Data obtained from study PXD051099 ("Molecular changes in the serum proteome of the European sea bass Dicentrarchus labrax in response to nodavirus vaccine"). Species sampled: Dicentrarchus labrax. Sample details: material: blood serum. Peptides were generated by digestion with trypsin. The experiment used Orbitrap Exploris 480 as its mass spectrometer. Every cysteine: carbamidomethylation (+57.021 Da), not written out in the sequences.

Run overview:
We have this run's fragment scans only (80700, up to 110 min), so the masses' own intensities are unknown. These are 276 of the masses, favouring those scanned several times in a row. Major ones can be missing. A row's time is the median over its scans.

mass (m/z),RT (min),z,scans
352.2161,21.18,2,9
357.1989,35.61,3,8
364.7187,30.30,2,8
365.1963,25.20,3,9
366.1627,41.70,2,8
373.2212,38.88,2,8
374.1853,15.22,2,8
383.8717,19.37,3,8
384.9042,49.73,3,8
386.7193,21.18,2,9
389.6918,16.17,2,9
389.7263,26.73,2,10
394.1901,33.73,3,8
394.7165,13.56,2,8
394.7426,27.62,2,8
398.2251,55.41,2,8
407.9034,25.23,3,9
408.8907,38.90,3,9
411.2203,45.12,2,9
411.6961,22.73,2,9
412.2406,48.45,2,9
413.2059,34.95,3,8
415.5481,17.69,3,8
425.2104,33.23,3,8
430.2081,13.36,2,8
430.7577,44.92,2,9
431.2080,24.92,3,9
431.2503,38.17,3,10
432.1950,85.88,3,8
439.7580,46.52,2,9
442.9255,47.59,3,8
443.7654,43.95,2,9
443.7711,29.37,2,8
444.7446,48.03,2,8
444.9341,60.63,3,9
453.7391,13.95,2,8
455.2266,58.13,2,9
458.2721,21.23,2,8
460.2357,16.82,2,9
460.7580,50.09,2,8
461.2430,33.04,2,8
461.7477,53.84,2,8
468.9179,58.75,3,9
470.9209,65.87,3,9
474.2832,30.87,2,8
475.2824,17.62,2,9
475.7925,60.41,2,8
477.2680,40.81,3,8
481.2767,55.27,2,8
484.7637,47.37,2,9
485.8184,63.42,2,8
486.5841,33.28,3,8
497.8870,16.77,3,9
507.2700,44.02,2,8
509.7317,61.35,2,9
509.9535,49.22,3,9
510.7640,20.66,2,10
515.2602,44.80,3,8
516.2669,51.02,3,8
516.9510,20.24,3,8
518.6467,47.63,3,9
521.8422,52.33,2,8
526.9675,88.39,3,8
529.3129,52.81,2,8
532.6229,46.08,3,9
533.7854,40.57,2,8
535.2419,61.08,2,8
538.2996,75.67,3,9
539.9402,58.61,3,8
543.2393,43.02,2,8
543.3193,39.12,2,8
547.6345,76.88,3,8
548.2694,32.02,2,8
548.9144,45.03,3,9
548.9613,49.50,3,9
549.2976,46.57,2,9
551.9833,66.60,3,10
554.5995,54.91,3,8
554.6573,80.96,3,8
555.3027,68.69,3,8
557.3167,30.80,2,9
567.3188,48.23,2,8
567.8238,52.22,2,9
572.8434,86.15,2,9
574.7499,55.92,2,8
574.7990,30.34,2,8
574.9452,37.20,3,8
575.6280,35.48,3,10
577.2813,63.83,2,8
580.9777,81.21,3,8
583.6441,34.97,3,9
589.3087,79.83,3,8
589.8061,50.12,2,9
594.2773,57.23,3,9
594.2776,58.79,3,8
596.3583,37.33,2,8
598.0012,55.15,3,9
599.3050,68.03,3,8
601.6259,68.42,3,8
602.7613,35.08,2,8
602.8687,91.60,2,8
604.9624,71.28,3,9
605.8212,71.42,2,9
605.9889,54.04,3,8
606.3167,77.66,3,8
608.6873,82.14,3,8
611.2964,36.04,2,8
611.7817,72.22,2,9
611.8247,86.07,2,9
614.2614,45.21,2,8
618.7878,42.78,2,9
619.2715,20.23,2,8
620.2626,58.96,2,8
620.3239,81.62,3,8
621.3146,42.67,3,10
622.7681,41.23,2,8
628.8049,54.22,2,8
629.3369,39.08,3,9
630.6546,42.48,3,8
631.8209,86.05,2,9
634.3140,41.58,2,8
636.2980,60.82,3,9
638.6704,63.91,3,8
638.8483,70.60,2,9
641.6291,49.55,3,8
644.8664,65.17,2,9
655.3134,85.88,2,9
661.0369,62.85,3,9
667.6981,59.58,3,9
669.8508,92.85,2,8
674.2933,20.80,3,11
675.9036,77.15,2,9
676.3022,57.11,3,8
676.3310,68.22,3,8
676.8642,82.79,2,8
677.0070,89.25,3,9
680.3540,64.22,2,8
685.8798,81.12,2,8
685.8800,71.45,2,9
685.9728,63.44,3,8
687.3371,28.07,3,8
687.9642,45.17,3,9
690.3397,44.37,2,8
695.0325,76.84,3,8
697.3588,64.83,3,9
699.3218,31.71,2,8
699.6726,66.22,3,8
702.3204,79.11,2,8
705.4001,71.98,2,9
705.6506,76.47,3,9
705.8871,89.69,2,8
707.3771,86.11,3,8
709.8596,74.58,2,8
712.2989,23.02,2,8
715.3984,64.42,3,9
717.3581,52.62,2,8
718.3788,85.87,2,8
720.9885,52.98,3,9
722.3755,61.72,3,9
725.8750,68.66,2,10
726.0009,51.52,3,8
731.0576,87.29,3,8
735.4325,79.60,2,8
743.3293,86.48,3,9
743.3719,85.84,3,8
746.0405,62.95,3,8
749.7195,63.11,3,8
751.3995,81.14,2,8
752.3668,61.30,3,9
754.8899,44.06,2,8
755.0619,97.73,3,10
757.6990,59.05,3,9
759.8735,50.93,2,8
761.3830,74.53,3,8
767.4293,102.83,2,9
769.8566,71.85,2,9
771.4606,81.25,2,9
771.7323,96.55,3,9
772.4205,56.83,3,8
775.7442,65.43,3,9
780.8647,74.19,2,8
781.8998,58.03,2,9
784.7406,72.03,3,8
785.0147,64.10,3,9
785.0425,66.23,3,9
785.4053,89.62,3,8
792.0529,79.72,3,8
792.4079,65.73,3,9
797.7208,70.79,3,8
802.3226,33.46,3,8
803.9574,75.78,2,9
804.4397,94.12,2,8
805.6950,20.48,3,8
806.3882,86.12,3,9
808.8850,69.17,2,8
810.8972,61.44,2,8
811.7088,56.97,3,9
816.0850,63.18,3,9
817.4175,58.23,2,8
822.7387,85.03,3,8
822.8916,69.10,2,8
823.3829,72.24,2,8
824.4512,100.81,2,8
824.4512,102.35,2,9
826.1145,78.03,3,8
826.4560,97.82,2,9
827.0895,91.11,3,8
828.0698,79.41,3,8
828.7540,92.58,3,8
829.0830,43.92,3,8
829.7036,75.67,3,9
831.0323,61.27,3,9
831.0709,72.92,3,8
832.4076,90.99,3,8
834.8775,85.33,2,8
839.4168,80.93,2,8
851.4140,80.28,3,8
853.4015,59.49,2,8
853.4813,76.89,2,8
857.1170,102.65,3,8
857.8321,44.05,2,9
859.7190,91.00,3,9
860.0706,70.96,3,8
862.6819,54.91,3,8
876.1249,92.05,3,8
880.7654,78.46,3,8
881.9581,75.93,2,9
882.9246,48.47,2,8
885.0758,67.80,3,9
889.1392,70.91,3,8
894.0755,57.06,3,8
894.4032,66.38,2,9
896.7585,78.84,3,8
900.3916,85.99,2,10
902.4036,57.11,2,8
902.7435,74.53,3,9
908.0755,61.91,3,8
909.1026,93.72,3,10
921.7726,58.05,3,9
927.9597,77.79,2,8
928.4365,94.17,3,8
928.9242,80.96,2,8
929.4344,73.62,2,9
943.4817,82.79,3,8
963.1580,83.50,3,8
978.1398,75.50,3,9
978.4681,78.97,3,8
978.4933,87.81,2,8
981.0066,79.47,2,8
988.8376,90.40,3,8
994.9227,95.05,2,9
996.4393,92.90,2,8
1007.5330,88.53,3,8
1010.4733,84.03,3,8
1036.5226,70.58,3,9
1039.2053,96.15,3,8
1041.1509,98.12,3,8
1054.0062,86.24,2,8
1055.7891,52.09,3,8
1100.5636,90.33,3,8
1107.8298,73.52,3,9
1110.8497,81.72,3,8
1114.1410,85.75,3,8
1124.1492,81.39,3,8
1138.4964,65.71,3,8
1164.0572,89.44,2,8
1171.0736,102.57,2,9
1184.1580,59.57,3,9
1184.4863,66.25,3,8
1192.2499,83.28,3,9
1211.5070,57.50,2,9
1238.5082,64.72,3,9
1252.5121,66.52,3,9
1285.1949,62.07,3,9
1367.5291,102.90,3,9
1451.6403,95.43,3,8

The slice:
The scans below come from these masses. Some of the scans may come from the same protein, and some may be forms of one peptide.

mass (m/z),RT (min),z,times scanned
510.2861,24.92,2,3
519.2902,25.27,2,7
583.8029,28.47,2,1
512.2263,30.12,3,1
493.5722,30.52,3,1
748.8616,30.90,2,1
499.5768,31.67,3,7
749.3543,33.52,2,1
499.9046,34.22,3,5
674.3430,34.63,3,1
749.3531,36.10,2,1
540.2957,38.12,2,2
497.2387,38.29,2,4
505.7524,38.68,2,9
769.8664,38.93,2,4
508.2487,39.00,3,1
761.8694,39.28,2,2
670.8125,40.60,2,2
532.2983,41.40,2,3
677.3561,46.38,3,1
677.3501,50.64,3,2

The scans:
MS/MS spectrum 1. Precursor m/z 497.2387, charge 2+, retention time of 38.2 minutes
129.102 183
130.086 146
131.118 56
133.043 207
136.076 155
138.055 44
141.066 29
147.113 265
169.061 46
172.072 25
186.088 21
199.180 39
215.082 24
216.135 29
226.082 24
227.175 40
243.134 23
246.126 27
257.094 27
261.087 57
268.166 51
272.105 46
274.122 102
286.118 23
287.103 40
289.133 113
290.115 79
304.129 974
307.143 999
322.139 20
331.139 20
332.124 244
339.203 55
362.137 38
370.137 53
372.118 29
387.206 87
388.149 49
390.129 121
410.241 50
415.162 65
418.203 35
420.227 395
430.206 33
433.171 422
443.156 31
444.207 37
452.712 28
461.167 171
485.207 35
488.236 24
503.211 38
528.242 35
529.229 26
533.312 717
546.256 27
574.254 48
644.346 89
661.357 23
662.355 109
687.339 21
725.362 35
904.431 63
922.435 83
Possible identities:
* AN(-17.03)YELLCK	more likely than not
Protein: Serotransferrin (A0A8C4EEN9), if the peptide is right
Assignments: 307.143 y2; 304.129 a3; 533.312 y4; 433.171 a4; 420.227 y3; 147.113 y1; 332.124 b3; 133.043 imm C(cam); 129.102 y1-H2O; 461.167 b4; 136.076 imm Y; 130.086 y1-NH3; 390.129 internal-N(-17.03)YE; 289.133 y2-H2O; 662.355 y5; 274.122 internal-LC; 644.346 y5-H2O; 387.206 internal-LLC; 922.435 y7; 290.115 y2-NH3; 904.431 y7-H2O; 261.087 internal-N(-17.03)Y; 574.254 b5; 169.061 b2; 227.175 internal-LL; 199.180 internal-LL-CO; 503.211 internal-N(-17.03)YEL; 443.156 b4-H2O; 372.118 internal-N(-17.03)YE-H2O; 141.066 a2; 452.712 y7-H2O^2+; 246.126 internal-LC-CO; 546.256 a5; 488.236 precursor-H2O^2+; 243.134 internal-EL; 687.339 b6

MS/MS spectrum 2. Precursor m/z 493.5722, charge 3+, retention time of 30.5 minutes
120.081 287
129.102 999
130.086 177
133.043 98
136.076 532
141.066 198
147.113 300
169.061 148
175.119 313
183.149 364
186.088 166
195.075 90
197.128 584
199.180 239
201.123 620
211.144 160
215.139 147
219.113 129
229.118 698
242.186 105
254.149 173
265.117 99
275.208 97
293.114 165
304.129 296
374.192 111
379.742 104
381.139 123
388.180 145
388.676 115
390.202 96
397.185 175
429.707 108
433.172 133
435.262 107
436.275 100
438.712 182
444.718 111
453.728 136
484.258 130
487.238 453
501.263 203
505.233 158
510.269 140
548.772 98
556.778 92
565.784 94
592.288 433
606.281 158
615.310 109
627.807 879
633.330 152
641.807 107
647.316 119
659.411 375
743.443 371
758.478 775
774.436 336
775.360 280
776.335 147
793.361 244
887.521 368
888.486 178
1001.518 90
Possible identities:
* ANYE(-18.01)LLCKDNTR	more likely than not
Protein: Serotransferrin (A0A8C4EEN9), if the peptide is right
Assignments: 136.076 imm Y; 175.119 y1; 775.360 y6-H2O; 793.361 y6; 501.263 y8-H2O^2+; 397.185 y6^2+; 186.088 b2; 505.233 y4; 633.330 y5; 169.061 b2-NH3; 776.335 y6-NH3; 388.180 y6-H2O^2+; 510.269 y8^2+; 453.728 y7^2+; 647.316 y10^2+; 388.676 y6-NH3^2+; 444.718 y7-H2O^2+; 133.043 imm C(cam); 565.784 y9^2+; 556.778 y9-H2O^2+; 1001.518 y8-H2O

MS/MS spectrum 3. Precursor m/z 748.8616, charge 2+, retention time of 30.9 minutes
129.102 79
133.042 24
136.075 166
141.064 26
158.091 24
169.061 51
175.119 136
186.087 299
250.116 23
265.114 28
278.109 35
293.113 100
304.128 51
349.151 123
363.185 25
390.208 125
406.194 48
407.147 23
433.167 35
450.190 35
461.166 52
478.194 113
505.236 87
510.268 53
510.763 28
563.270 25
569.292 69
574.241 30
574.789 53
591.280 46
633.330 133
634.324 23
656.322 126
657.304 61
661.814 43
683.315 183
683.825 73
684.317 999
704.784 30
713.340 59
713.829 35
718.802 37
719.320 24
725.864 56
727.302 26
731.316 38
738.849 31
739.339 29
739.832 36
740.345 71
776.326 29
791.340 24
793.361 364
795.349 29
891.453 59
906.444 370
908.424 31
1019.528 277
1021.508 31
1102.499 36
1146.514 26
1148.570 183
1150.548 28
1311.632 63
Possible identities:
* ANYELLCKDNTR	almost certain
Protein: Serotransferrin (A0A8C4EEN9)
Assignments: 906.444 y7; 793.361 y6; 186.087 b2; 1019.528 y8; 1148.570 y9; 136.075 imm Y; 175.119 y1; 633.330 y5; 656.322 y10^2+; 390.208 y3; 349.151 b3; 478.194 b4; 293.113 internal-YE; 505.236 y4; 740.345 precursor-NH3^2+; 1311.632 y10; 713.340 y11^2+; 510.268 y8^2+; 574.789 y9^2+; 461.166 b4-NH3; 169.061 b2-NH3; 406.194 internal-YEL; 591.280 b5; 158.091 a2; 133.042 imm C(cam)

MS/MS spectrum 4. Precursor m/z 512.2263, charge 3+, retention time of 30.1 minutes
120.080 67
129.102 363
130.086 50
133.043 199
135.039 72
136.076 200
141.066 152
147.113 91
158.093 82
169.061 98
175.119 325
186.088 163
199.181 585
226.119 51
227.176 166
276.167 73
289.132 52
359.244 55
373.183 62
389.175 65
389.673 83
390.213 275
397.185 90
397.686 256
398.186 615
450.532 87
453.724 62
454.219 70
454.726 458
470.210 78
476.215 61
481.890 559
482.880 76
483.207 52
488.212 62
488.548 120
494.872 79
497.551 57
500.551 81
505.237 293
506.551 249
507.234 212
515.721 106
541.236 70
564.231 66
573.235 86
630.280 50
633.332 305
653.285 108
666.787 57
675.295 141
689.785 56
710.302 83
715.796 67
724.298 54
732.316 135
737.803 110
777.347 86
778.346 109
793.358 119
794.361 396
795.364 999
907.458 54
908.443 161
Against scan 3, this peptide measures about 37.95 Da heavier. The peaks in common include that scan's b2, y1, y3, y4, y5 and y6. Moved by the same mass, divided by the ion's charge: scan 3's y10^2+ to 675.295, y11^2+ to 732.316.
Possible identities:
* ANYELLCKDNTR and a calcium ion in place of two protons (+37.947 Da), position not fixed by the fragments	highly likely
Protein: Serotransferrin (A0A8C4EEN9)
Assignments: 175.119 y1; 633.332 y5; 505.237 y4; 390.213 y3; 506.551 precursor-NH3^3+; 136.076 imm Y; 133.043 imm C(cam); 186.088 b2; 675.295 y10^2+; 732.316 y11^2+; 488.548 y11^3+; 793.358 y6; 515.721 b8^2+; 169.061 b2-NH3; 397.185 y6^2+; 450.532 y10^3+; 573.235 b9^2+; 158.093 a2; 276.167 y2; 564.231 b9-H2O^2+; 488.212 y4-NH3; 453.724 y7^2+; 373.183 y3-NH3; 666.787 y10-NH3^2+; 724.298 b6-H2O

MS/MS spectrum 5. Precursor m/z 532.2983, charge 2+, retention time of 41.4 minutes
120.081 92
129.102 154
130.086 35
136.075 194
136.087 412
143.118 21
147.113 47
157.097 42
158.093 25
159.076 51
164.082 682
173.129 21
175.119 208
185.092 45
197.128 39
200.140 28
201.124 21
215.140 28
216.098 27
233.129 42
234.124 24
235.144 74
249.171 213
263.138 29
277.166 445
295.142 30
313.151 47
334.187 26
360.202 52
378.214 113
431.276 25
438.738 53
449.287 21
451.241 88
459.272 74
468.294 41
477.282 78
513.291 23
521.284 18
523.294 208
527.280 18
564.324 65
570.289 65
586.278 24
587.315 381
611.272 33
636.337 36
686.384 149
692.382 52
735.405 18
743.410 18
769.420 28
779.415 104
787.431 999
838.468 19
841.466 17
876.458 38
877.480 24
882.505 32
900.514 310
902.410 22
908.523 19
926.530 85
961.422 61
Possible identities:
* (+26.02)-HLTVPVSER	highly likely
Protein: Serotransferrin (A0A8C4EEN9)
Assignments: 787.431 y7; 164.082 b1; 277.166 b2; 136.087 a1; 587.315 y5; 900.514 y8; 249.171 a2; 175.119 y1; 523.294 precursor-H2O^2+; 686.384 y6; 378.214 b3; 477.282 b4; 459.272 b4-H2O; 570.289 y5-NH3; 360.202 b3-H2O; 197.128 internal-VP; 882.505 y8-H2O; 769.420 y7-H2O; 215.140 internal-LT; 158.093 y1-NH3; 173.129 internal-TV-CO; 201.124 internal-TV; 449.287 a4

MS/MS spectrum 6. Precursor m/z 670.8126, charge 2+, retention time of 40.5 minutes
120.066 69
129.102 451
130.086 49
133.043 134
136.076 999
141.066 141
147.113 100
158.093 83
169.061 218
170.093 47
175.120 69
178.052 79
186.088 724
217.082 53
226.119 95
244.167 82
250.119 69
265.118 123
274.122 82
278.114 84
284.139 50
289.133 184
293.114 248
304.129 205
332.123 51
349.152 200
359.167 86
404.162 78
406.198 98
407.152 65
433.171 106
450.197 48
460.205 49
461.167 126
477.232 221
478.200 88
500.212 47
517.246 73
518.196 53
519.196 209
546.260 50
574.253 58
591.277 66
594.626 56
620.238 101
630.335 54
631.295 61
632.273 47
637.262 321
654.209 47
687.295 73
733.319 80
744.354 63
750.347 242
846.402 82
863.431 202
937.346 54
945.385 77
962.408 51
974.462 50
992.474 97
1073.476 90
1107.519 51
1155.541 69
Against scan 3, the neutral mass is about 156.10 Da lighter. The peaks in common include that scan's b2, b3 and b5. Shifted by that mass: scan 3's y5 to 477.232 (y4 here), y6 to 637.262 (y5 here), y7 to 750.347 (y6 here), y8 to 863.431 (y7 here), y10 to 1155.541 (y9 here).
Possible identities:
* ANYELLCKDNT	almost certain
Protein: Serotransferrin (A0A8C4EEN9)
Assignments: 136.076 imm Y; 186.088 b2; 637.262 y5; 293.114 internal-YE; 750.347 y6; 477.232 y4; 169.061 b2-NH3; 863.431 y7; 349.152 b3; 289.133 internal-CK; 133.043 imm C(cam); 461.167 b4-NH3; 265.118 internal-YE-CO; 620.238 y5-NH3; 406.198 internal-YEL; 278.114 internal-NY; 158.093 a2; 846.402 y7-NH3; 274.122 internal-LC; 733.319 y6-NH3; 404.162 internal-CKD; 517.246 internal-LCKD; 250.119 internal-NY-CO; 120.066 y1; 1155.541 y9; 591.277 b5; 574.253 b5-NH3; 217.082 y2-NH3; 332.123 b3-NH3; 1107.519 b9; 460.205 y4-NH3

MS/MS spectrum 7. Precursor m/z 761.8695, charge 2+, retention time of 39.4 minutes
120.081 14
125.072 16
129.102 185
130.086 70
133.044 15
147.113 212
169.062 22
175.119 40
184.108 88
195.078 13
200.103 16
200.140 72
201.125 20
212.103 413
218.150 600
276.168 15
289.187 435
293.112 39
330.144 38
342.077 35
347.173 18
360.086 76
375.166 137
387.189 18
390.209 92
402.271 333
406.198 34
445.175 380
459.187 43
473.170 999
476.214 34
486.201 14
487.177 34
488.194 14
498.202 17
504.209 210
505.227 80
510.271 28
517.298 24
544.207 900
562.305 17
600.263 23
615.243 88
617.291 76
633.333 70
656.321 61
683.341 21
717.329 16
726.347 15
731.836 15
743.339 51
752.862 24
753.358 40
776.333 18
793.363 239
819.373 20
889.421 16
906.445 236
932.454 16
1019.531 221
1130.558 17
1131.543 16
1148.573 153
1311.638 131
Possible identities:
* (+26.02)-ANYELLCKDNTR	less likely
Protein: Serotransferrin (A0A8C4EEN9), if the peptide is right
Assignments: 212.103 b2; 793.363 y6; 906.445 y7; 1019.531 y8; 504.209 b4; 1148.573 y9; 375.166 b3; 1311.638 y10; 390.209 y3; 184.108 a2; 617.291 b5; 633.333 y5; 656.321 y10^2+; 753.358 precursor-NH3^2+; 175.119 y1; 476.214 a4; 487.177 b4-NH3; 406.198 internal-YEL; 510.271 y8^2+; 752.862 precursor-H2O^2+; 600.263 b5-NH3; 776.333 y6-NH3; 347.173 a3; 1130.558 y9-H2O; 889.421 y7-NH3; 1131.543 y9-NH3; 133.044 imm C(cam); 276.168 y2; 486.201 b4-H2O; 195.078 b2-NH3

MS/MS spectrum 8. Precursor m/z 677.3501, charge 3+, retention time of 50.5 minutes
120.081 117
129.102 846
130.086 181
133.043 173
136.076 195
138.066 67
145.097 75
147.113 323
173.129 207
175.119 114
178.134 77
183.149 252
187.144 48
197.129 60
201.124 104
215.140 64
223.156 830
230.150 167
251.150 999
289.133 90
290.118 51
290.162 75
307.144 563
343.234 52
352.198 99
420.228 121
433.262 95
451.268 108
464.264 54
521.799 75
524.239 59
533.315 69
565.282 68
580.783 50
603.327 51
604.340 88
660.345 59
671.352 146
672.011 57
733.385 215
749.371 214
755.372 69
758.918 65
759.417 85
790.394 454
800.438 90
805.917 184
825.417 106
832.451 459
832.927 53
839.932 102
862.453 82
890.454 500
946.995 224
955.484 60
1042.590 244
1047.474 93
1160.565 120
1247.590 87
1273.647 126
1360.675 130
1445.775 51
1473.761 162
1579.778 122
Possible identities:
* HLTVPVSERAN(+0.98)YELLCK	highly likely
Protein: Serotransferrin (A0A8C4EEN9)
Assignments: 251.150 b2; 129.102 y1-H2O; 223.156 a2; 307.144 y2; 890.454 y15^2+; 790.394 y13^2+; 147.113 y1; 946.995 y16^2+; 749.371 b13^2+; 173.129 internal-TV-CO; 136.076 imm Y; 805.917 b14^2+; 130.086 y1-NH3; 133.043 imm C(cam); 671.352 precursor-H2O^3+; 1579.778 y13; 420.228 y3; 451.268 b4; 825.417 y6; 201.124 internal-TV; 839.932 y14^2+; 352.198 b3; 289.133 y2-H2O; 862.453 b15^2+; 533.315 y4; 215.140 internal-LT; 197.129 internal-VP; 290.118 y2-NH3; 187.144 internal-LT-CO

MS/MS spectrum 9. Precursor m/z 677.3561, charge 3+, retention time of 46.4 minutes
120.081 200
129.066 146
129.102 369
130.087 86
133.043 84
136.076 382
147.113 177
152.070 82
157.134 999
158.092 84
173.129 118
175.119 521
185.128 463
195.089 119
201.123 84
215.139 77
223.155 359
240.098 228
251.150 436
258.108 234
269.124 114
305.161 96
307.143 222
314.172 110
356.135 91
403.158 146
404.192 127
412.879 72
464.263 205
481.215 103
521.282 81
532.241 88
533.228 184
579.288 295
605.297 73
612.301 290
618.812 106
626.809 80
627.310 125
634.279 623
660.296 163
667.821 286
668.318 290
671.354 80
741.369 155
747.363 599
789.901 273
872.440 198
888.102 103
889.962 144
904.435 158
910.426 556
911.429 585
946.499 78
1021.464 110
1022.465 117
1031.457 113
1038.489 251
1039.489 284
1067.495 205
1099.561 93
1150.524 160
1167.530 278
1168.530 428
Possible identities:
* HLTVPVSERANYELLCK at M+1	more likely than not
Protein: Serotransferrin (A0A8C4EEN9), if the peptide is right
Assignments: 251.150 b2; 136.076 imm Y; 129.102 y1-H2O; 223.155 a2; 789.901 y13^2+; 307.143 y2; 147.113 y1; 741.369 y12^2+; 889.962 y15^2+; 130.087 y1-NH3; 133.043 imm C(cam); 946.499 y16^2+

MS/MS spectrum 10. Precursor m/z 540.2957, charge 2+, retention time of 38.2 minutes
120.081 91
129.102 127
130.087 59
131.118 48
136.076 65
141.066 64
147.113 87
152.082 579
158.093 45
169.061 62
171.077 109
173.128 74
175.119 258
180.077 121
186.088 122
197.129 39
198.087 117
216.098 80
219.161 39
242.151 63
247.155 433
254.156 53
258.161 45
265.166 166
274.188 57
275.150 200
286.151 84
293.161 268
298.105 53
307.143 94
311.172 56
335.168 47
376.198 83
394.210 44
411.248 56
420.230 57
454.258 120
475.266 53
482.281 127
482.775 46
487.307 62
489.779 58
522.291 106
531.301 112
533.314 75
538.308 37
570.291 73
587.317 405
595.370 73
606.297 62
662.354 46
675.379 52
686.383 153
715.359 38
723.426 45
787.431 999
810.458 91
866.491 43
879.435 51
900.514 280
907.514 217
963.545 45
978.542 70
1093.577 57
Relative to scan 5, this peptide measures about 15.99 Da heavier. Shared peaks include that scan's y1, y5, y6, y7 and y8. Moved by the same mass: that scan's b1 to 180.077, b2 to 293.161, b3 to 394.210.
Possible identities:
* (+42.01)-HLTVPVSER	highly likely
Protein: Serotransferrin (A0A8C4EEN9)
Assignments: 787.431 y7; 152.082 a1; 587.317 y5; 900.514 y8; 293.161 b2; 175.119 y1; 275.150 b2-H2O; 265.166 a2; 686.383 y6; 180.077 b1; 286.151 y2-H2O; 376.198 b3-H2O; 570.291 y5-NH3; 475.266 b4-H2O; 158.093 y1-NH3; 394.210 b3; 197.129 internal-VP

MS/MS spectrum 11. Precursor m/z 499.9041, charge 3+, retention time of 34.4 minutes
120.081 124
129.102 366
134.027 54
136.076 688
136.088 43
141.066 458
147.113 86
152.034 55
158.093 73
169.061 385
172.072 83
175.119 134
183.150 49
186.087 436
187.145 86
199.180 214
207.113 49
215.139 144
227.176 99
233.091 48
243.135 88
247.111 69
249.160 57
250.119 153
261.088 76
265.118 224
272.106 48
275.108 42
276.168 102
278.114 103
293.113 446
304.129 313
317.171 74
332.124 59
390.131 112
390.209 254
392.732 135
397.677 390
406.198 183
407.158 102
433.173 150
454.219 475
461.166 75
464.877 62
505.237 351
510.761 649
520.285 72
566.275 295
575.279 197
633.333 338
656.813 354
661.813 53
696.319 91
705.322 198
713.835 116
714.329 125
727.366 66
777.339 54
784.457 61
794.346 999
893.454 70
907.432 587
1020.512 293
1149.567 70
Possible identities: no confident match

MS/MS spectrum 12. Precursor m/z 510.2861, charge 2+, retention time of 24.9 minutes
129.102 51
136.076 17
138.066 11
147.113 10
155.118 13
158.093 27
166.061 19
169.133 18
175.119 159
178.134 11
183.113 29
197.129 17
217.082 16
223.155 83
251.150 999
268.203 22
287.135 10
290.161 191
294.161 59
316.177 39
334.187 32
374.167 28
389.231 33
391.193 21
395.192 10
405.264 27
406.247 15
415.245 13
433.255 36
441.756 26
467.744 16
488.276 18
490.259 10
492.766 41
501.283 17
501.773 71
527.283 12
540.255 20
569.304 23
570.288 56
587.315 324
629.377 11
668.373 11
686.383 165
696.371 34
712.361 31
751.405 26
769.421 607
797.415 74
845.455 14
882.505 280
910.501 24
Against scan 5, this peptide measures about 44.02 Da lighter. Recurring here: scan 5's y1, y5 and y6. Shifted by that mass: scan 5's b3 to 334.187, b4 to 433.255.
Possible identities:
* HLT(-18.01)VPVSER	highly likely
Protein: Serotransferrin (A0A8C4EEN9)
Assignments: 251.150 b2; 769.421 y7; 587.315 y5; 882.505 y8; 686.383 y6; 175.119 y1; 223.155 a2; 501.773 precursor-NH3^2+; 294.161 y5^2+; 570.288 y5-NH3; 316.177 b3-H2O; 433.255 b4; 334.187 b3; 183.113 internal-T(-18.01)V; 374.167 y3-NH3; 158.093 y1-NH3; 751.405 y7-H2O; 441.756 y8^2+; 569.304 y5-H2O; 391.193 y3; 169.133 internal-LT(-18.01)-CO; 501.283 precursor-H2O^2+; 197.129 internal-LT(-18.01); 217.082 internal-SE; 845.455 b8; 415.245 b4-H2O; 155.118 internal-T(-18.01)V-CO; 668.373 y6-H2O; 629.377 b6; 287.135 y2-NH3; 490.259 y4

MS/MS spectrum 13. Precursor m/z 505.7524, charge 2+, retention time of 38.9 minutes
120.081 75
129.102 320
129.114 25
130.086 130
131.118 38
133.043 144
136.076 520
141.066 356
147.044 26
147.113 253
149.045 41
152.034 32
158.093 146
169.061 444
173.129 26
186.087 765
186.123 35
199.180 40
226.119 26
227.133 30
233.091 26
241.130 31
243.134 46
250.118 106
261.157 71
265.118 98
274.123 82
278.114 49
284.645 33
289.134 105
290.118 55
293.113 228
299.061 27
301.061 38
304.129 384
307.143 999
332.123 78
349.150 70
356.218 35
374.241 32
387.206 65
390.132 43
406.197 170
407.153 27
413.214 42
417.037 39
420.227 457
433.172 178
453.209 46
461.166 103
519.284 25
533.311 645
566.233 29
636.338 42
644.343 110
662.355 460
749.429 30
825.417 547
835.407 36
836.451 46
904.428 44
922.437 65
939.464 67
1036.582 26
Relative to scan 6, the neutral mass is about 330.12 Da lighter. Recurring here: scan 6's b2 and b3. Moved by the same mass: that scan's y4 to 147.113 (y1 here), y5 to 307.143 (y2 here), y6 to 420.227 (y3 here), y7 to 533.311 (y4 here), y9 to 825.417 (y6 here).
Possible identities:
* ANYELLCK	almost certain
Protein: Serotransferrin (A0A8C4EEN9)
Assignments: 307.143 y2; 186.087 b2; 533.311 y4; 825.417 y6; 136.076 imm Y; 662.355 y5; 420.227 y3; 169.061 b2-NH3; 129.102 y1-H2O; 147.113 y1; 293.113 internal-YE; 406.197 internal-YEL; 158.093 a2; 133.043 imm C(cam); 130.086 y1-NH3; 644.343 y5-H2O; 250.118 internal-NY-CO; 289.134 y2-H2O; 461.166 b4-NH3; 265.118 internal-YE-CO; 274.123 internal-LC; 332.123 b3-NH3; 349.150 b3; 939.464 y7; 922.437 y7-NH3; 387.206 internal-LLC; 290.118 y2-NH3; 278.114 internal-NY; 243.134 internal-EL; 413.214 y6^2+; 356.218 internal-ELL; 407.153 internal-NYE; 519.284 internal-YELL

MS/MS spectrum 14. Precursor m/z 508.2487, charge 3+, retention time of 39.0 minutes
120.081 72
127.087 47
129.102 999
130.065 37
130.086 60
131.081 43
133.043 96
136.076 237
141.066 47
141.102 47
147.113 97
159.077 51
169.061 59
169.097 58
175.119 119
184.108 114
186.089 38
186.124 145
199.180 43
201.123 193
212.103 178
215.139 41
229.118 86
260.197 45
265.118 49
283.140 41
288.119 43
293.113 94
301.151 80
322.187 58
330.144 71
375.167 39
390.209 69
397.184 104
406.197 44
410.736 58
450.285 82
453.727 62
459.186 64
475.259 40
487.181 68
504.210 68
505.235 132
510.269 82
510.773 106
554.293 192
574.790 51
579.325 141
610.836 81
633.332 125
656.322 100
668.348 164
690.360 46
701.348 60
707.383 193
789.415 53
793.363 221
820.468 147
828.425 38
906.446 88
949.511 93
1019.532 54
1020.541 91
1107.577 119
Compared with scan 3, the neutral mass is about 26.02 Da heavier. The peaks in common include that scan's y4, y5, y6, y7, y8, y8^2+, y9^2+ and y10^2+. Shifted by that mass: that scan's b2 to 212.103, b3 to 375.167, b4 to 504.210.
Possible identities:
* (+26.02)-ANYELLCKDNTR	more likely than not
Protein: Serotransferrin (A0A8C4EEN9), if the peptide is right
Assignments: 136.076 imm Y; 793.363 y6; 212.103 b2; 505.235 y4; 633.332 y5; 175.119 y1; 184.108 a2; 397.184 y6^2+; 656.322 y10^2+; 133.043 imm C(cam); 906.446 y7; 510.269 y8^2+; 390.209 y3; 504.210 b4; 487.181 b4-NH3; 453.727 y7^2+; 1019.532 y8; 574.790 y9^2+; 406.197 internal-YEL; 375.167 b3

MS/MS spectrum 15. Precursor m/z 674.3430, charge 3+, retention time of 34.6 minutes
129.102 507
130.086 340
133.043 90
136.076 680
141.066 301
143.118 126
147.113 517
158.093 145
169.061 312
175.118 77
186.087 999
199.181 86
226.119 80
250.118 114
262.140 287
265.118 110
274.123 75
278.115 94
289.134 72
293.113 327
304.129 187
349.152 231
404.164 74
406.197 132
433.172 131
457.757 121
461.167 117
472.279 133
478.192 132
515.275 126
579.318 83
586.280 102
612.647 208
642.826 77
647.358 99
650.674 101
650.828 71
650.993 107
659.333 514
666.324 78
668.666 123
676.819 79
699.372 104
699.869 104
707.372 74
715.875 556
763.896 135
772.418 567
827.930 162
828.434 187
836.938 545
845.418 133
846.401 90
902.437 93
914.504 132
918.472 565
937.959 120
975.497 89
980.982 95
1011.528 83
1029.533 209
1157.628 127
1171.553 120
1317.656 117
Against scan 3, the neutral mass is about 524.30 Da heavier. Shared peaks include that scan's b2, b3 and b4. Shifted by that mass, divided by the ion's charge: that scan's y3 to 914.504 (y8 here), y4 to 1029.533 (y9 here), y5 to 1157.628 (y10 here), y6 to 1317.656 (y11 here), y8^2+ to 772.418 (y13^2+ here).
Possible identities:
* ANYELLCKDNTRAPIDK	almost certain
Protein: Serotransferrin (A0A8C4EEN9)
Assignments: 186.087 b2; 136.076 imm Y; 772.418 y13^2+; 918.472 y15^2+; 715.875 y12^2+; 836.938 y14^2+; 147.113 y1; 659.333 y11^2+; 129.102 y1-H2O; 130.086 y1-NH3; 293.113 internal-YE; 169.061 b2-NH3; 262.140 y2; 349.152 b3; 1029.533 y9; 612.647 y15^3+; 828.434 y14-H2O^2+ 13C; 827.930 y14-H2O^2+; 158.093 a2; 472.279 y4; 406.197 internal-YEL; 478.192 b4; 914.504 y8; 1157.628 y10; 515.275 y9^2+; 668.666 precursor-NH3^3+; 457.757 y8^2+; 937.959 b16^2+; 461.167 b4-NH3; 1317.656 y11; 250.118 internal-NY-CO; 265.118 internal-YE-CO; 278.115 internal-NY; 133.043 imm C(cam); 975.497 y16^2+; 1011.528 y9-H2O; 579.318 y10^2+; 274.123 internal-LC; 289.134 internal-CK

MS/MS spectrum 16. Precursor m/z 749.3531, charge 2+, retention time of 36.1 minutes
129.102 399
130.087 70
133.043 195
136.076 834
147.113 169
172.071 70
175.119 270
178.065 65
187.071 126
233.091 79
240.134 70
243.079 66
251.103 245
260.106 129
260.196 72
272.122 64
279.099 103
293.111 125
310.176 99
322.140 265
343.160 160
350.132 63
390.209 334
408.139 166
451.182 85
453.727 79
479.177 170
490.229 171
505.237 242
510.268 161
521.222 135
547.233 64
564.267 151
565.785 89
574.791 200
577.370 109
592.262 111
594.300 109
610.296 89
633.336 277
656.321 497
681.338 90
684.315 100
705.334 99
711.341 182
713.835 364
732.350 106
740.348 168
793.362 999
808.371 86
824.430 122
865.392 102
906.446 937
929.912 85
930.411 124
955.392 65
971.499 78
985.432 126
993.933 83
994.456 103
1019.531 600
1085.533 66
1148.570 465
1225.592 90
Compared with scan 3, this peptide measures about 0.98 Da heavier. The peaks in common include that scan's y5, y6, y7, y8, y8^2+, y9, y9^2+ and y10^2+. Moved by the same mass, divided by the ion's charge: that scan's b2 to 187.071, b3 to 350.132, b4 to 479.177, b5 to 592.262, y11^2+ to 713.835.
Possible identities:
* AN(+0.98)YELLCKDNTR	almost certain
Protein: Serotransferrin (A0A8C4EEN9)
Assignments: 793.362 y6; 906.446 y7; 136.076 imm Y; 1019.531 y8; 656.321 y10^2+; 1148.570 y9; 713.835 y11^2+; 390.209 y3; 633.336 y5; 175.119 y1; 322.140 a3; 251.103 internal-N(+0.98)Y-CO; 505.237 y4; 574.791 y9^2+; 133.043 imm C(cam); 479.177 b4; 740.348 precursor-H2O^2+; 408.139 internal-N(+0.98)YE; 510.268 y8^2+; 564.267 a5; 521.222 internal-N(+0.98)YEL; 187.071 b2; 293.111 internal-YE; 592.262 b5; 279.099 internal-N(+0.98)Y; 565.785 y9-H2O^2+; 451.182 a4; 453.727 y7^2+; 350.132 b3

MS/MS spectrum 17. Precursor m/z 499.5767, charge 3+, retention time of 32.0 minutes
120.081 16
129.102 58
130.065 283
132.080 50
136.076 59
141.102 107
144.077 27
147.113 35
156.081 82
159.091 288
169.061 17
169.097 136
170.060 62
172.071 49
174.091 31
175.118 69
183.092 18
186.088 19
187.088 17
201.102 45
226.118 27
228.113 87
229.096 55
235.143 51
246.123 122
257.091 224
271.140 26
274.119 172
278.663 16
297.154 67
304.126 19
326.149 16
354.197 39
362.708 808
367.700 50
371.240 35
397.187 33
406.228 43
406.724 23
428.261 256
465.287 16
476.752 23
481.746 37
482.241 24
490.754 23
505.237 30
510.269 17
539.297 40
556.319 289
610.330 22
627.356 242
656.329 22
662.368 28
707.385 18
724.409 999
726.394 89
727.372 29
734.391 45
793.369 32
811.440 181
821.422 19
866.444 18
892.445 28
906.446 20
The same neutral mass as scan 3, in a different charge state. The peaks in common include that scan's b2, y1, y4, y6, y7, y8^2+ and y10^2+.
Possible identities:
* ANYELLCKDNTR	highly likely
Protein: Serotransferrin (A0A8C4EEN9)
Assignments: 175.118 y1; 136.076 imm Y; 397.187 y6^2+; 793.369 y6; 505.237 y4; 656.329 y10^2+; 906.446 y7; 186.088 b2; 169.061 b2-NH3; 510.269 y8^2+
Probable co-eluting peptide: WSPAQGPVR, charge 2, m/z 499.26; its peaks: 274.119 b2; 371.240 y3; 428.261 y4; 556.319 y5; 627.356 y6; 724.409 y7; 811.440 y8

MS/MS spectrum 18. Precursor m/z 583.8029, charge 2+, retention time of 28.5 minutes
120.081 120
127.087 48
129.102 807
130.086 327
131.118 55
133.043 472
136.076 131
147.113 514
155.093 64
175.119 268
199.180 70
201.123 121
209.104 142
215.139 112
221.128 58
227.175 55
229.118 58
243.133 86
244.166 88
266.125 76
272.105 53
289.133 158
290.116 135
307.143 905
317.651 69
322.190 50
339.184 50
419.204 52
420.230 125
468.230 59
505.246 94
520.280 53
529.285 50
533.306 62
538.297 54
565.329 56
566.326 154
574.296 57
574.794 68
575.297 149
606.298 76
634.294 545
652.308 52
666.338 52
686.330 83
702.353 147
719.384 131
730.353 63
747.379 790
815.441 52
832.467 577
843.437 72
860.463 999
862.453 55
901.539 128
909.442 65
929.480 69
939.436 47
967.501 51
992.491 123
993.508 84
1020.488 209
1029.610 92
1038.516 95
Against scan 13, this peptide measures about 156.10 Da heavier. Shared peaks include that scan's y1, y2, y3 and y4. Moved by the same mass: that scan's b3 to 505.246 (b4 here).
Possible identities:
* RANYELLCK	almost certain
Protein: Serotransferrin (A0A8C4EEN9)
Assignments: 860.463 b7; 307.143 y2; 129.102 y1-H2O; 747.379 b6; 832.467 a7; 634.294 b5; 147.113 y1; 133.043 imm C(cam); 130.086 y1-NH3; 1020.488 b8; 289.133 y2-H2O; 290.116 y2-NH3; 719.384 a6; 136.076 imm Y; 420.230 y3; 992.491 y8-H2O; 215.139 internal-EL-CO; 505.246 b4; 243.133 internal-EL; 606.298 a5; 843.437 b7-NH3; 199.180 internal-LL-CO; 317.651 b5^2+; 574.794 precursor-H2O^2+; 730.353 b6-NH3; 533.306 y4; 227.175 internal-LL

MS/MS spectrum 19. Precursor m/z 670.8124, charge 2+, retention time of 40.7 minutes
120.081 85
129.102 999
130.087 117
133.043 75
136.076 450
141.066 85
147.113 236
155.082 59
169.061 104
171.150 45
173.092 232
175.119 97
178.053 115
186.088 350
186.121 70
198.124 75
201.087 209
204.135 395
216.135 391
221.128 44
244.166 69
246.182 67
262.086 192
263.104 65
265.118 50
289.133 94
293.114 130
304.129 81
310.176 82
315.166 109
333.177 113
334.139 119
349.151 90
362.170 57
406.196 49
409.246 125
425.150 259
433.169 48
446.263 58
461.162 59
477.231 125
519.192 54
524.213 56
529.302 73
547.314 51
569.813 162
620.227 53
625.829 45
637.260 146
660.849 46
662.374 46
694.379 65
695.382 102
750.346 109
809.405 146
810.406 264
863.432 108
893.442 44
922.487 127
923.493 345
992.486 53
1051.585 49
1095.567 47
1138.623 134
Same precursor as scan 6 and at about the same time. Shared peaks include that scan's b2, b3, y4, y5, y6 and y7.
Possible identities:
* ANYELLCKDNT	almost certain
Protein: Serotransferrin (A0A8C4EEN9)
Assignments: 136.076 imm Y; 186.088 b2; 637.260 y5; 477.231 y4; 750.346 y6; 863.432 y7; 169.061 b2-NH3; 349.151 b3; 133.043 imm C(cam); 461.162 b4-NH3; 992.486 b8

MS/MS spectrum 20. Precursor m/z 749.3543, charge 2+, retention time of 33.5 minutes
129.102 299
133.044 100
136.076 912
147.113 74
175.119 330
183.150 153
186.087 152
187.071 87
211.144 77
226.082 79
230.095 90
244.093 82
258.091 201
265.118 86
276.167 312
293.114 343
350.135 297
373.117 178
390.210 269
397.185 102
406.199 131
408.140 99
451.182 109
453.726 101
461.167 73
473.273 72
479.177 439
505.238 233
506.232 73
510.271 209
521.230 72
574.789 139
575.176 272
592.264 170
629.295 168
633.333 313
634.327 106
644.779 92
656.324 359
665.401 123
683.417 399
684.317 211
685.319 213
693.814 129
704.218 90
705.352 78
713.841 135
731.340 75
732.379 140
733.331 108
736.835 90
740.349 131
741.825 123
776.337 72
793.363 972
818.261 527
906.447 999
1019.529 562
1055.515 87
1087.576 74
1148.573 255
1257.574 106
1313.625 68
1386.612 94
Same precursor as scan 16, but 3 min earlier. Shared peaks include that scan's y7, y7^2+, y8, y8^2+, y9, y9^2+, y10^2+ and y11^2+.
Possible identities:
* AN(+0.98)YELLCKDNTR	almost certain
Protein: Serotransferrin (A0A8C4EEN9)
Assignments: 906.447 y7; 793.363 y6; 136.076 imm Y; 1019.529 y8; 479.177 b4; 656.324 y10^2+; 293.114 internal-YE; 175.119 y1; 633.333 y5; 276.167 y2; 350.135 b3; 390.210 y3; 1148.573 y9; 505.238 y4; 510.271 y8^2+; 592.264 b5; 574.789 y9^2+; 713.841 y11^2+; 740.349 precursor-H2O^2+; 406.199 internal-YEL; 451.182 a4; 397.185 y6^2+; 453.726 y7^2+; 133.044 imm C(cam); 408.140 internal-N(+0.98)YE; 187.071 b2; 265.118 internal-YE-CO; 705.352 b6; 461.167 b4-H2O; 776.337 y6-NH3

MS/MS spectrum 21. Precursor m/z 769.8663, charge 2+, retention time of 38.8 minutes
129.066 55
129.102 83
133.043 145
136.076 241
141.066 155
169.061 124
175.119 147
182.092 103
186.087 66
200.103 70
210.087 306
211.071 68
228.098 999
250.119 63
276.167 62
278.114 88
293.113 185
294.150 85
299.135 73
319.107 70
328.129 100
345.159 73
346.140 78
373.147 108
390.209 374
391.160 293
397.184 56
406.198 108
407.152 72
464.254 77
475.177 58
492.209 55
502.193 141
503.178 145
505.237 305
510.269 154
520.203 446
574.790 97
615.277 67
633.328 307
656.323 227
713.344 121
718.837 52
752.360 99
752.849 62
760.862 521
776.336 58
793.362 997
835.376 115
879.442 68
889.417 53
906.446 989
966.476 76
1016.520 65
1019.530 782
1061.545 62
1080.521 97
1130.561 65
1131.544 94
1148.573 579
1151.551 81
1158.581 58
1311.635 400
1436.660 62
Relative to scan 3, this peptide measures about 42.01 Da heavier. Recurring here: scan 3's y7, y8, y8^2+, y9, y9^2+, y10, y10^2+ and y11^2+. Moved by the same mass: that scan's b2 to 228.098, b3 to 391.160, b4 to 520.203.
Possible identities:
* (+42.01)-ANYELLCKDNTR	about even
Protein: Serotransferrin (A0A8C4EEN9), if the peptide is right
Assignments: 228.098 b2; 793.362 y6; 906.446 y7; 1019.530 y8; 1148.573 y9; 760.862 precursor-H2O^2+; 520.203 b4; 1311.635 y10; 390.209 y3; 633.328 y5; 210.087 b2-H2O; 505.237 y4; 391.160 b3; 136.076 imm Y; 656.323 y10^2+; 293.113 internal-YE; 510.269 y8^2+; 175.119 y1; 133.043 imm C(cam); 503.178 b4-NH3; 502.193 b4-H2O; 713.344 y11^2+; 373.147 b3-H2O; 406.198 internal-YEL; 574.790 y9^2+; 1131.544 y9-NH3; 278.114 internal-NY; 200.103 a2; 211.071 b2-NH3; 615.277 b5-H2O; 1130.561 y9-H2O; 250.119 internal-NY-CO; 276.167 y2; 776.336 y6-NH3; 397.184 y6^2+; 492.209 a4; 889.417 y7-NH3

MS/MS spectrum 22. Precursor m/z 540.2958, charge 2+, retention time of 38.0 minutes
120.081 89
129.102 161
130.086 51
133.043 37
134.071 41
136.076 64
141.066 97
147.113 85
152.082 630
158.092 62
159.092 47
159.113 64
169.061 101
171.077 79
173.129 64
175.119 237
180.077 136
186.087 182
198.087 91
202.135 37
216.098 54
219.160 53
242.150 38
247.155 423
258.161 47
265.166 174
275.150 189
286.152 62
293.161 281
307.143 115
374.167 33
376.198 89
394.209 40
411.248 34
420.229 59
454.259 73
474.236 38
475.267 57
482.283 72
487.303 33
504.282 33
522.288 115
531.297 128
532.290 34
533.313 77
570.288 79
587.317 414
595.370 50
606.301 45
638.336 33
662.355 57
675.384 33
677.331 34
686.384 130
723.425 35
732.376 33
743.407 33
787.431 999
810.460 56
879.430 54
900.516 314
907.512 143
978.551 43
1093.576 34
The same precursor as scan 10 and at about the same time. Shared peaks include scan 10's b1, b2, b3, y1, y5, y6, y7 and y8.
Possible identities:
* (+42.01)-HLTVPVSER	highly likely
Protein: Serotransferrin (A0A8C4EEN9)
Assignments: 787.431 y7; 152.082 a1; 587.317 y5; 900.516 y8; 293.161 b2; 175.119 y1; 275.150 b2-H2O; 265.166 a2; 180.077 b1; 686.384 y6; 531.297 precursor-H2O^2+; 376.198 b3-H2O; 570.288 y5-NH3; 286.152 y2-H2O; 158.092 y1-NH3; 475.267 b4-H2O; 394.209 b3; 374.167 y3-NH3

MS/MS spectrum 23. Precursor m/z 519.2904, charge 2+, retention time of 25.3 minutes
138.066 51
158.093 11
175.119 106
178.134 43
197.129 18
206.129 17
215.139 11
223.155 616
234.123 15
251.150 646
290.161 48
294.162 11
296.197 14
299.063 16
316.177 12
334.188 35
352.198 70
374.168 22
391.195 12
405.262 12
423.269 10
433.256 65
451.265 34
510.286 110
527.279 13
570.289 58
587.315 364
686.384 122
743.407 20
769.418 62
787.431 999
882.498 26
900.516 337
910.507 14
Against scan 12, the neutral mass is about 18.01 Da heavier. The peaks in common include scan 12's b2, y1, y3, y5, y5^2+ and y6. Shifted by that mass: that scan's b3 to 352.198, b4 to 451.265, y7 to 787.431, y8 to 900.516.
Possible identities:
* HLTVPVSER	almost certain
Protein: Serotransferrin (A0A8C4EEN9)
Assignments: 787.431 y7; 251.150 b2; 223.155 a2; 587.315 y5; 900.516 y8; 686.384 y6; 510.286 precursor-H2O^2+; 175.119 y1; 352.198 b3; 433.256 b4-H2O; 769.418 y7-H2O; 570.289 y5-NH3; 334.188 b3-H2O; 451.265 b4; 882.498 y8-H2O; 374.168 y3-NH3; 197.129 internal-VP; 296.197 internal-VPV; 391.195 y3; 158.093 y1-NH3; 215.139 internal-LT; 294.162 y5^2+; 423.269 a4

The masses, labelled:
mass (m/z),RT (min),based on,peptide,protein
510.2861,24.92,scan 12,HLT(-18.01)VPVSER,Serotransferrin (A0A8C4EEN9)
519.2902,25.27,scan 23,HLTVPVSER,Serotransferrin (A0A8C4EEN9)
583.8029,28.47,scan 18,RANYELLCK,Serotransferrin (A0A8C4EEN9)
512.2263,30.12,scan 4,"ANYELLCKDNTR and a calcium ion in place of two protons (+37.947 Da), position not fixed by the fragments",Serotransferrin (A0A8C4EEN9)
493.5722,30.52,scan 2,ANYE(-18.01)LLCKDNTR (uncertain),"Serotransferrin (A0A8C4EEN9), if the peptide is right"
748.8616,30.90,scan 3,ANYELLCKDNTR,Serotransferrin (A0A8C4EEN9)
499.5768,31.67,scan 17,ANYELLCKDNTR,Serotransferrin (A0A8C4EEN9)
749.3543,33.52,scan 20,AN(+0.98)YELLCKDNTR,Serotransferrin (A0A8C4EEN9)
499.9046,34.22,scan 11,unknown,-
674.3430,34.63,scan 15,ANYELLCKDNTRAPIDK,Serotransferrin (A0A8C4EEN9)
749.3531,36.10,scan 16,AN(+0.98)YELLCKDNTR,Serotransferrin (A0A8C4EEN9)
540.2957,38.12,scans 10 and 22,(+42.01)-HLTVPVSER,Serotransferrin (A0A8C4EEN9)
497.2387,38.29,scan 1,AN(-17.03)YELLCK (uncertain),"Serotransferrin (A0A8C4EEN9), if the peptide is right"
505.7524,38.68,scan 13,ANYELLCK,Serotransferrin (A0A8C4EEN9)
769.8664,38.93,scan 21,(+42.01)-ANYELLCKDNTR (uncertain),"Serotransferrin (A0A8C4EEN9), if the peptide is right"
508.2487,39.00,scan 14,(+26.02)-ANYELLCKDNTR (uncertain),"Serotransferrin (A0A8C4EEN9), if the peptide is right"
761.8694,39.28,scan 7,(+26.02)-ANYELLCKDNTR (only a guess),"Serotransferrin (A0A8C4EEN9), if the peptide is right"
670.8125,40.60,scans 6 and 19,ANYELLCKDNT,Serotransferrin (A0A8C4EEN9)
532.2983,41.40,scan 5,(+26.02)-HLTVPVSER,Serotransferrin (A0A8C4EEN9)
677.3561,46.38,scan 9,HLTVPVSERANYELLCK at M+1 (uncertain),"Serotransferrin (A0A8C4EEN9), if the peptide is right"
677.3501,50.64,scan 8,HLTVPVSERAN(+0.98)YELLCK,Serotransferrin (A0A8C4EEN9)

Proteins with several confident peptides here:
- Scans 3, 4, 5, 6, 8, 10, 12, 13, 15, 16, 17, 18, 19, 20, 22 and 23: 7 peptides of Serotransferrin (A0A8C4EEN9). These scans cover residues 220-245 of its 685 residues. Scans 1, 2, 7, 9, 14 and 21 may belong here too.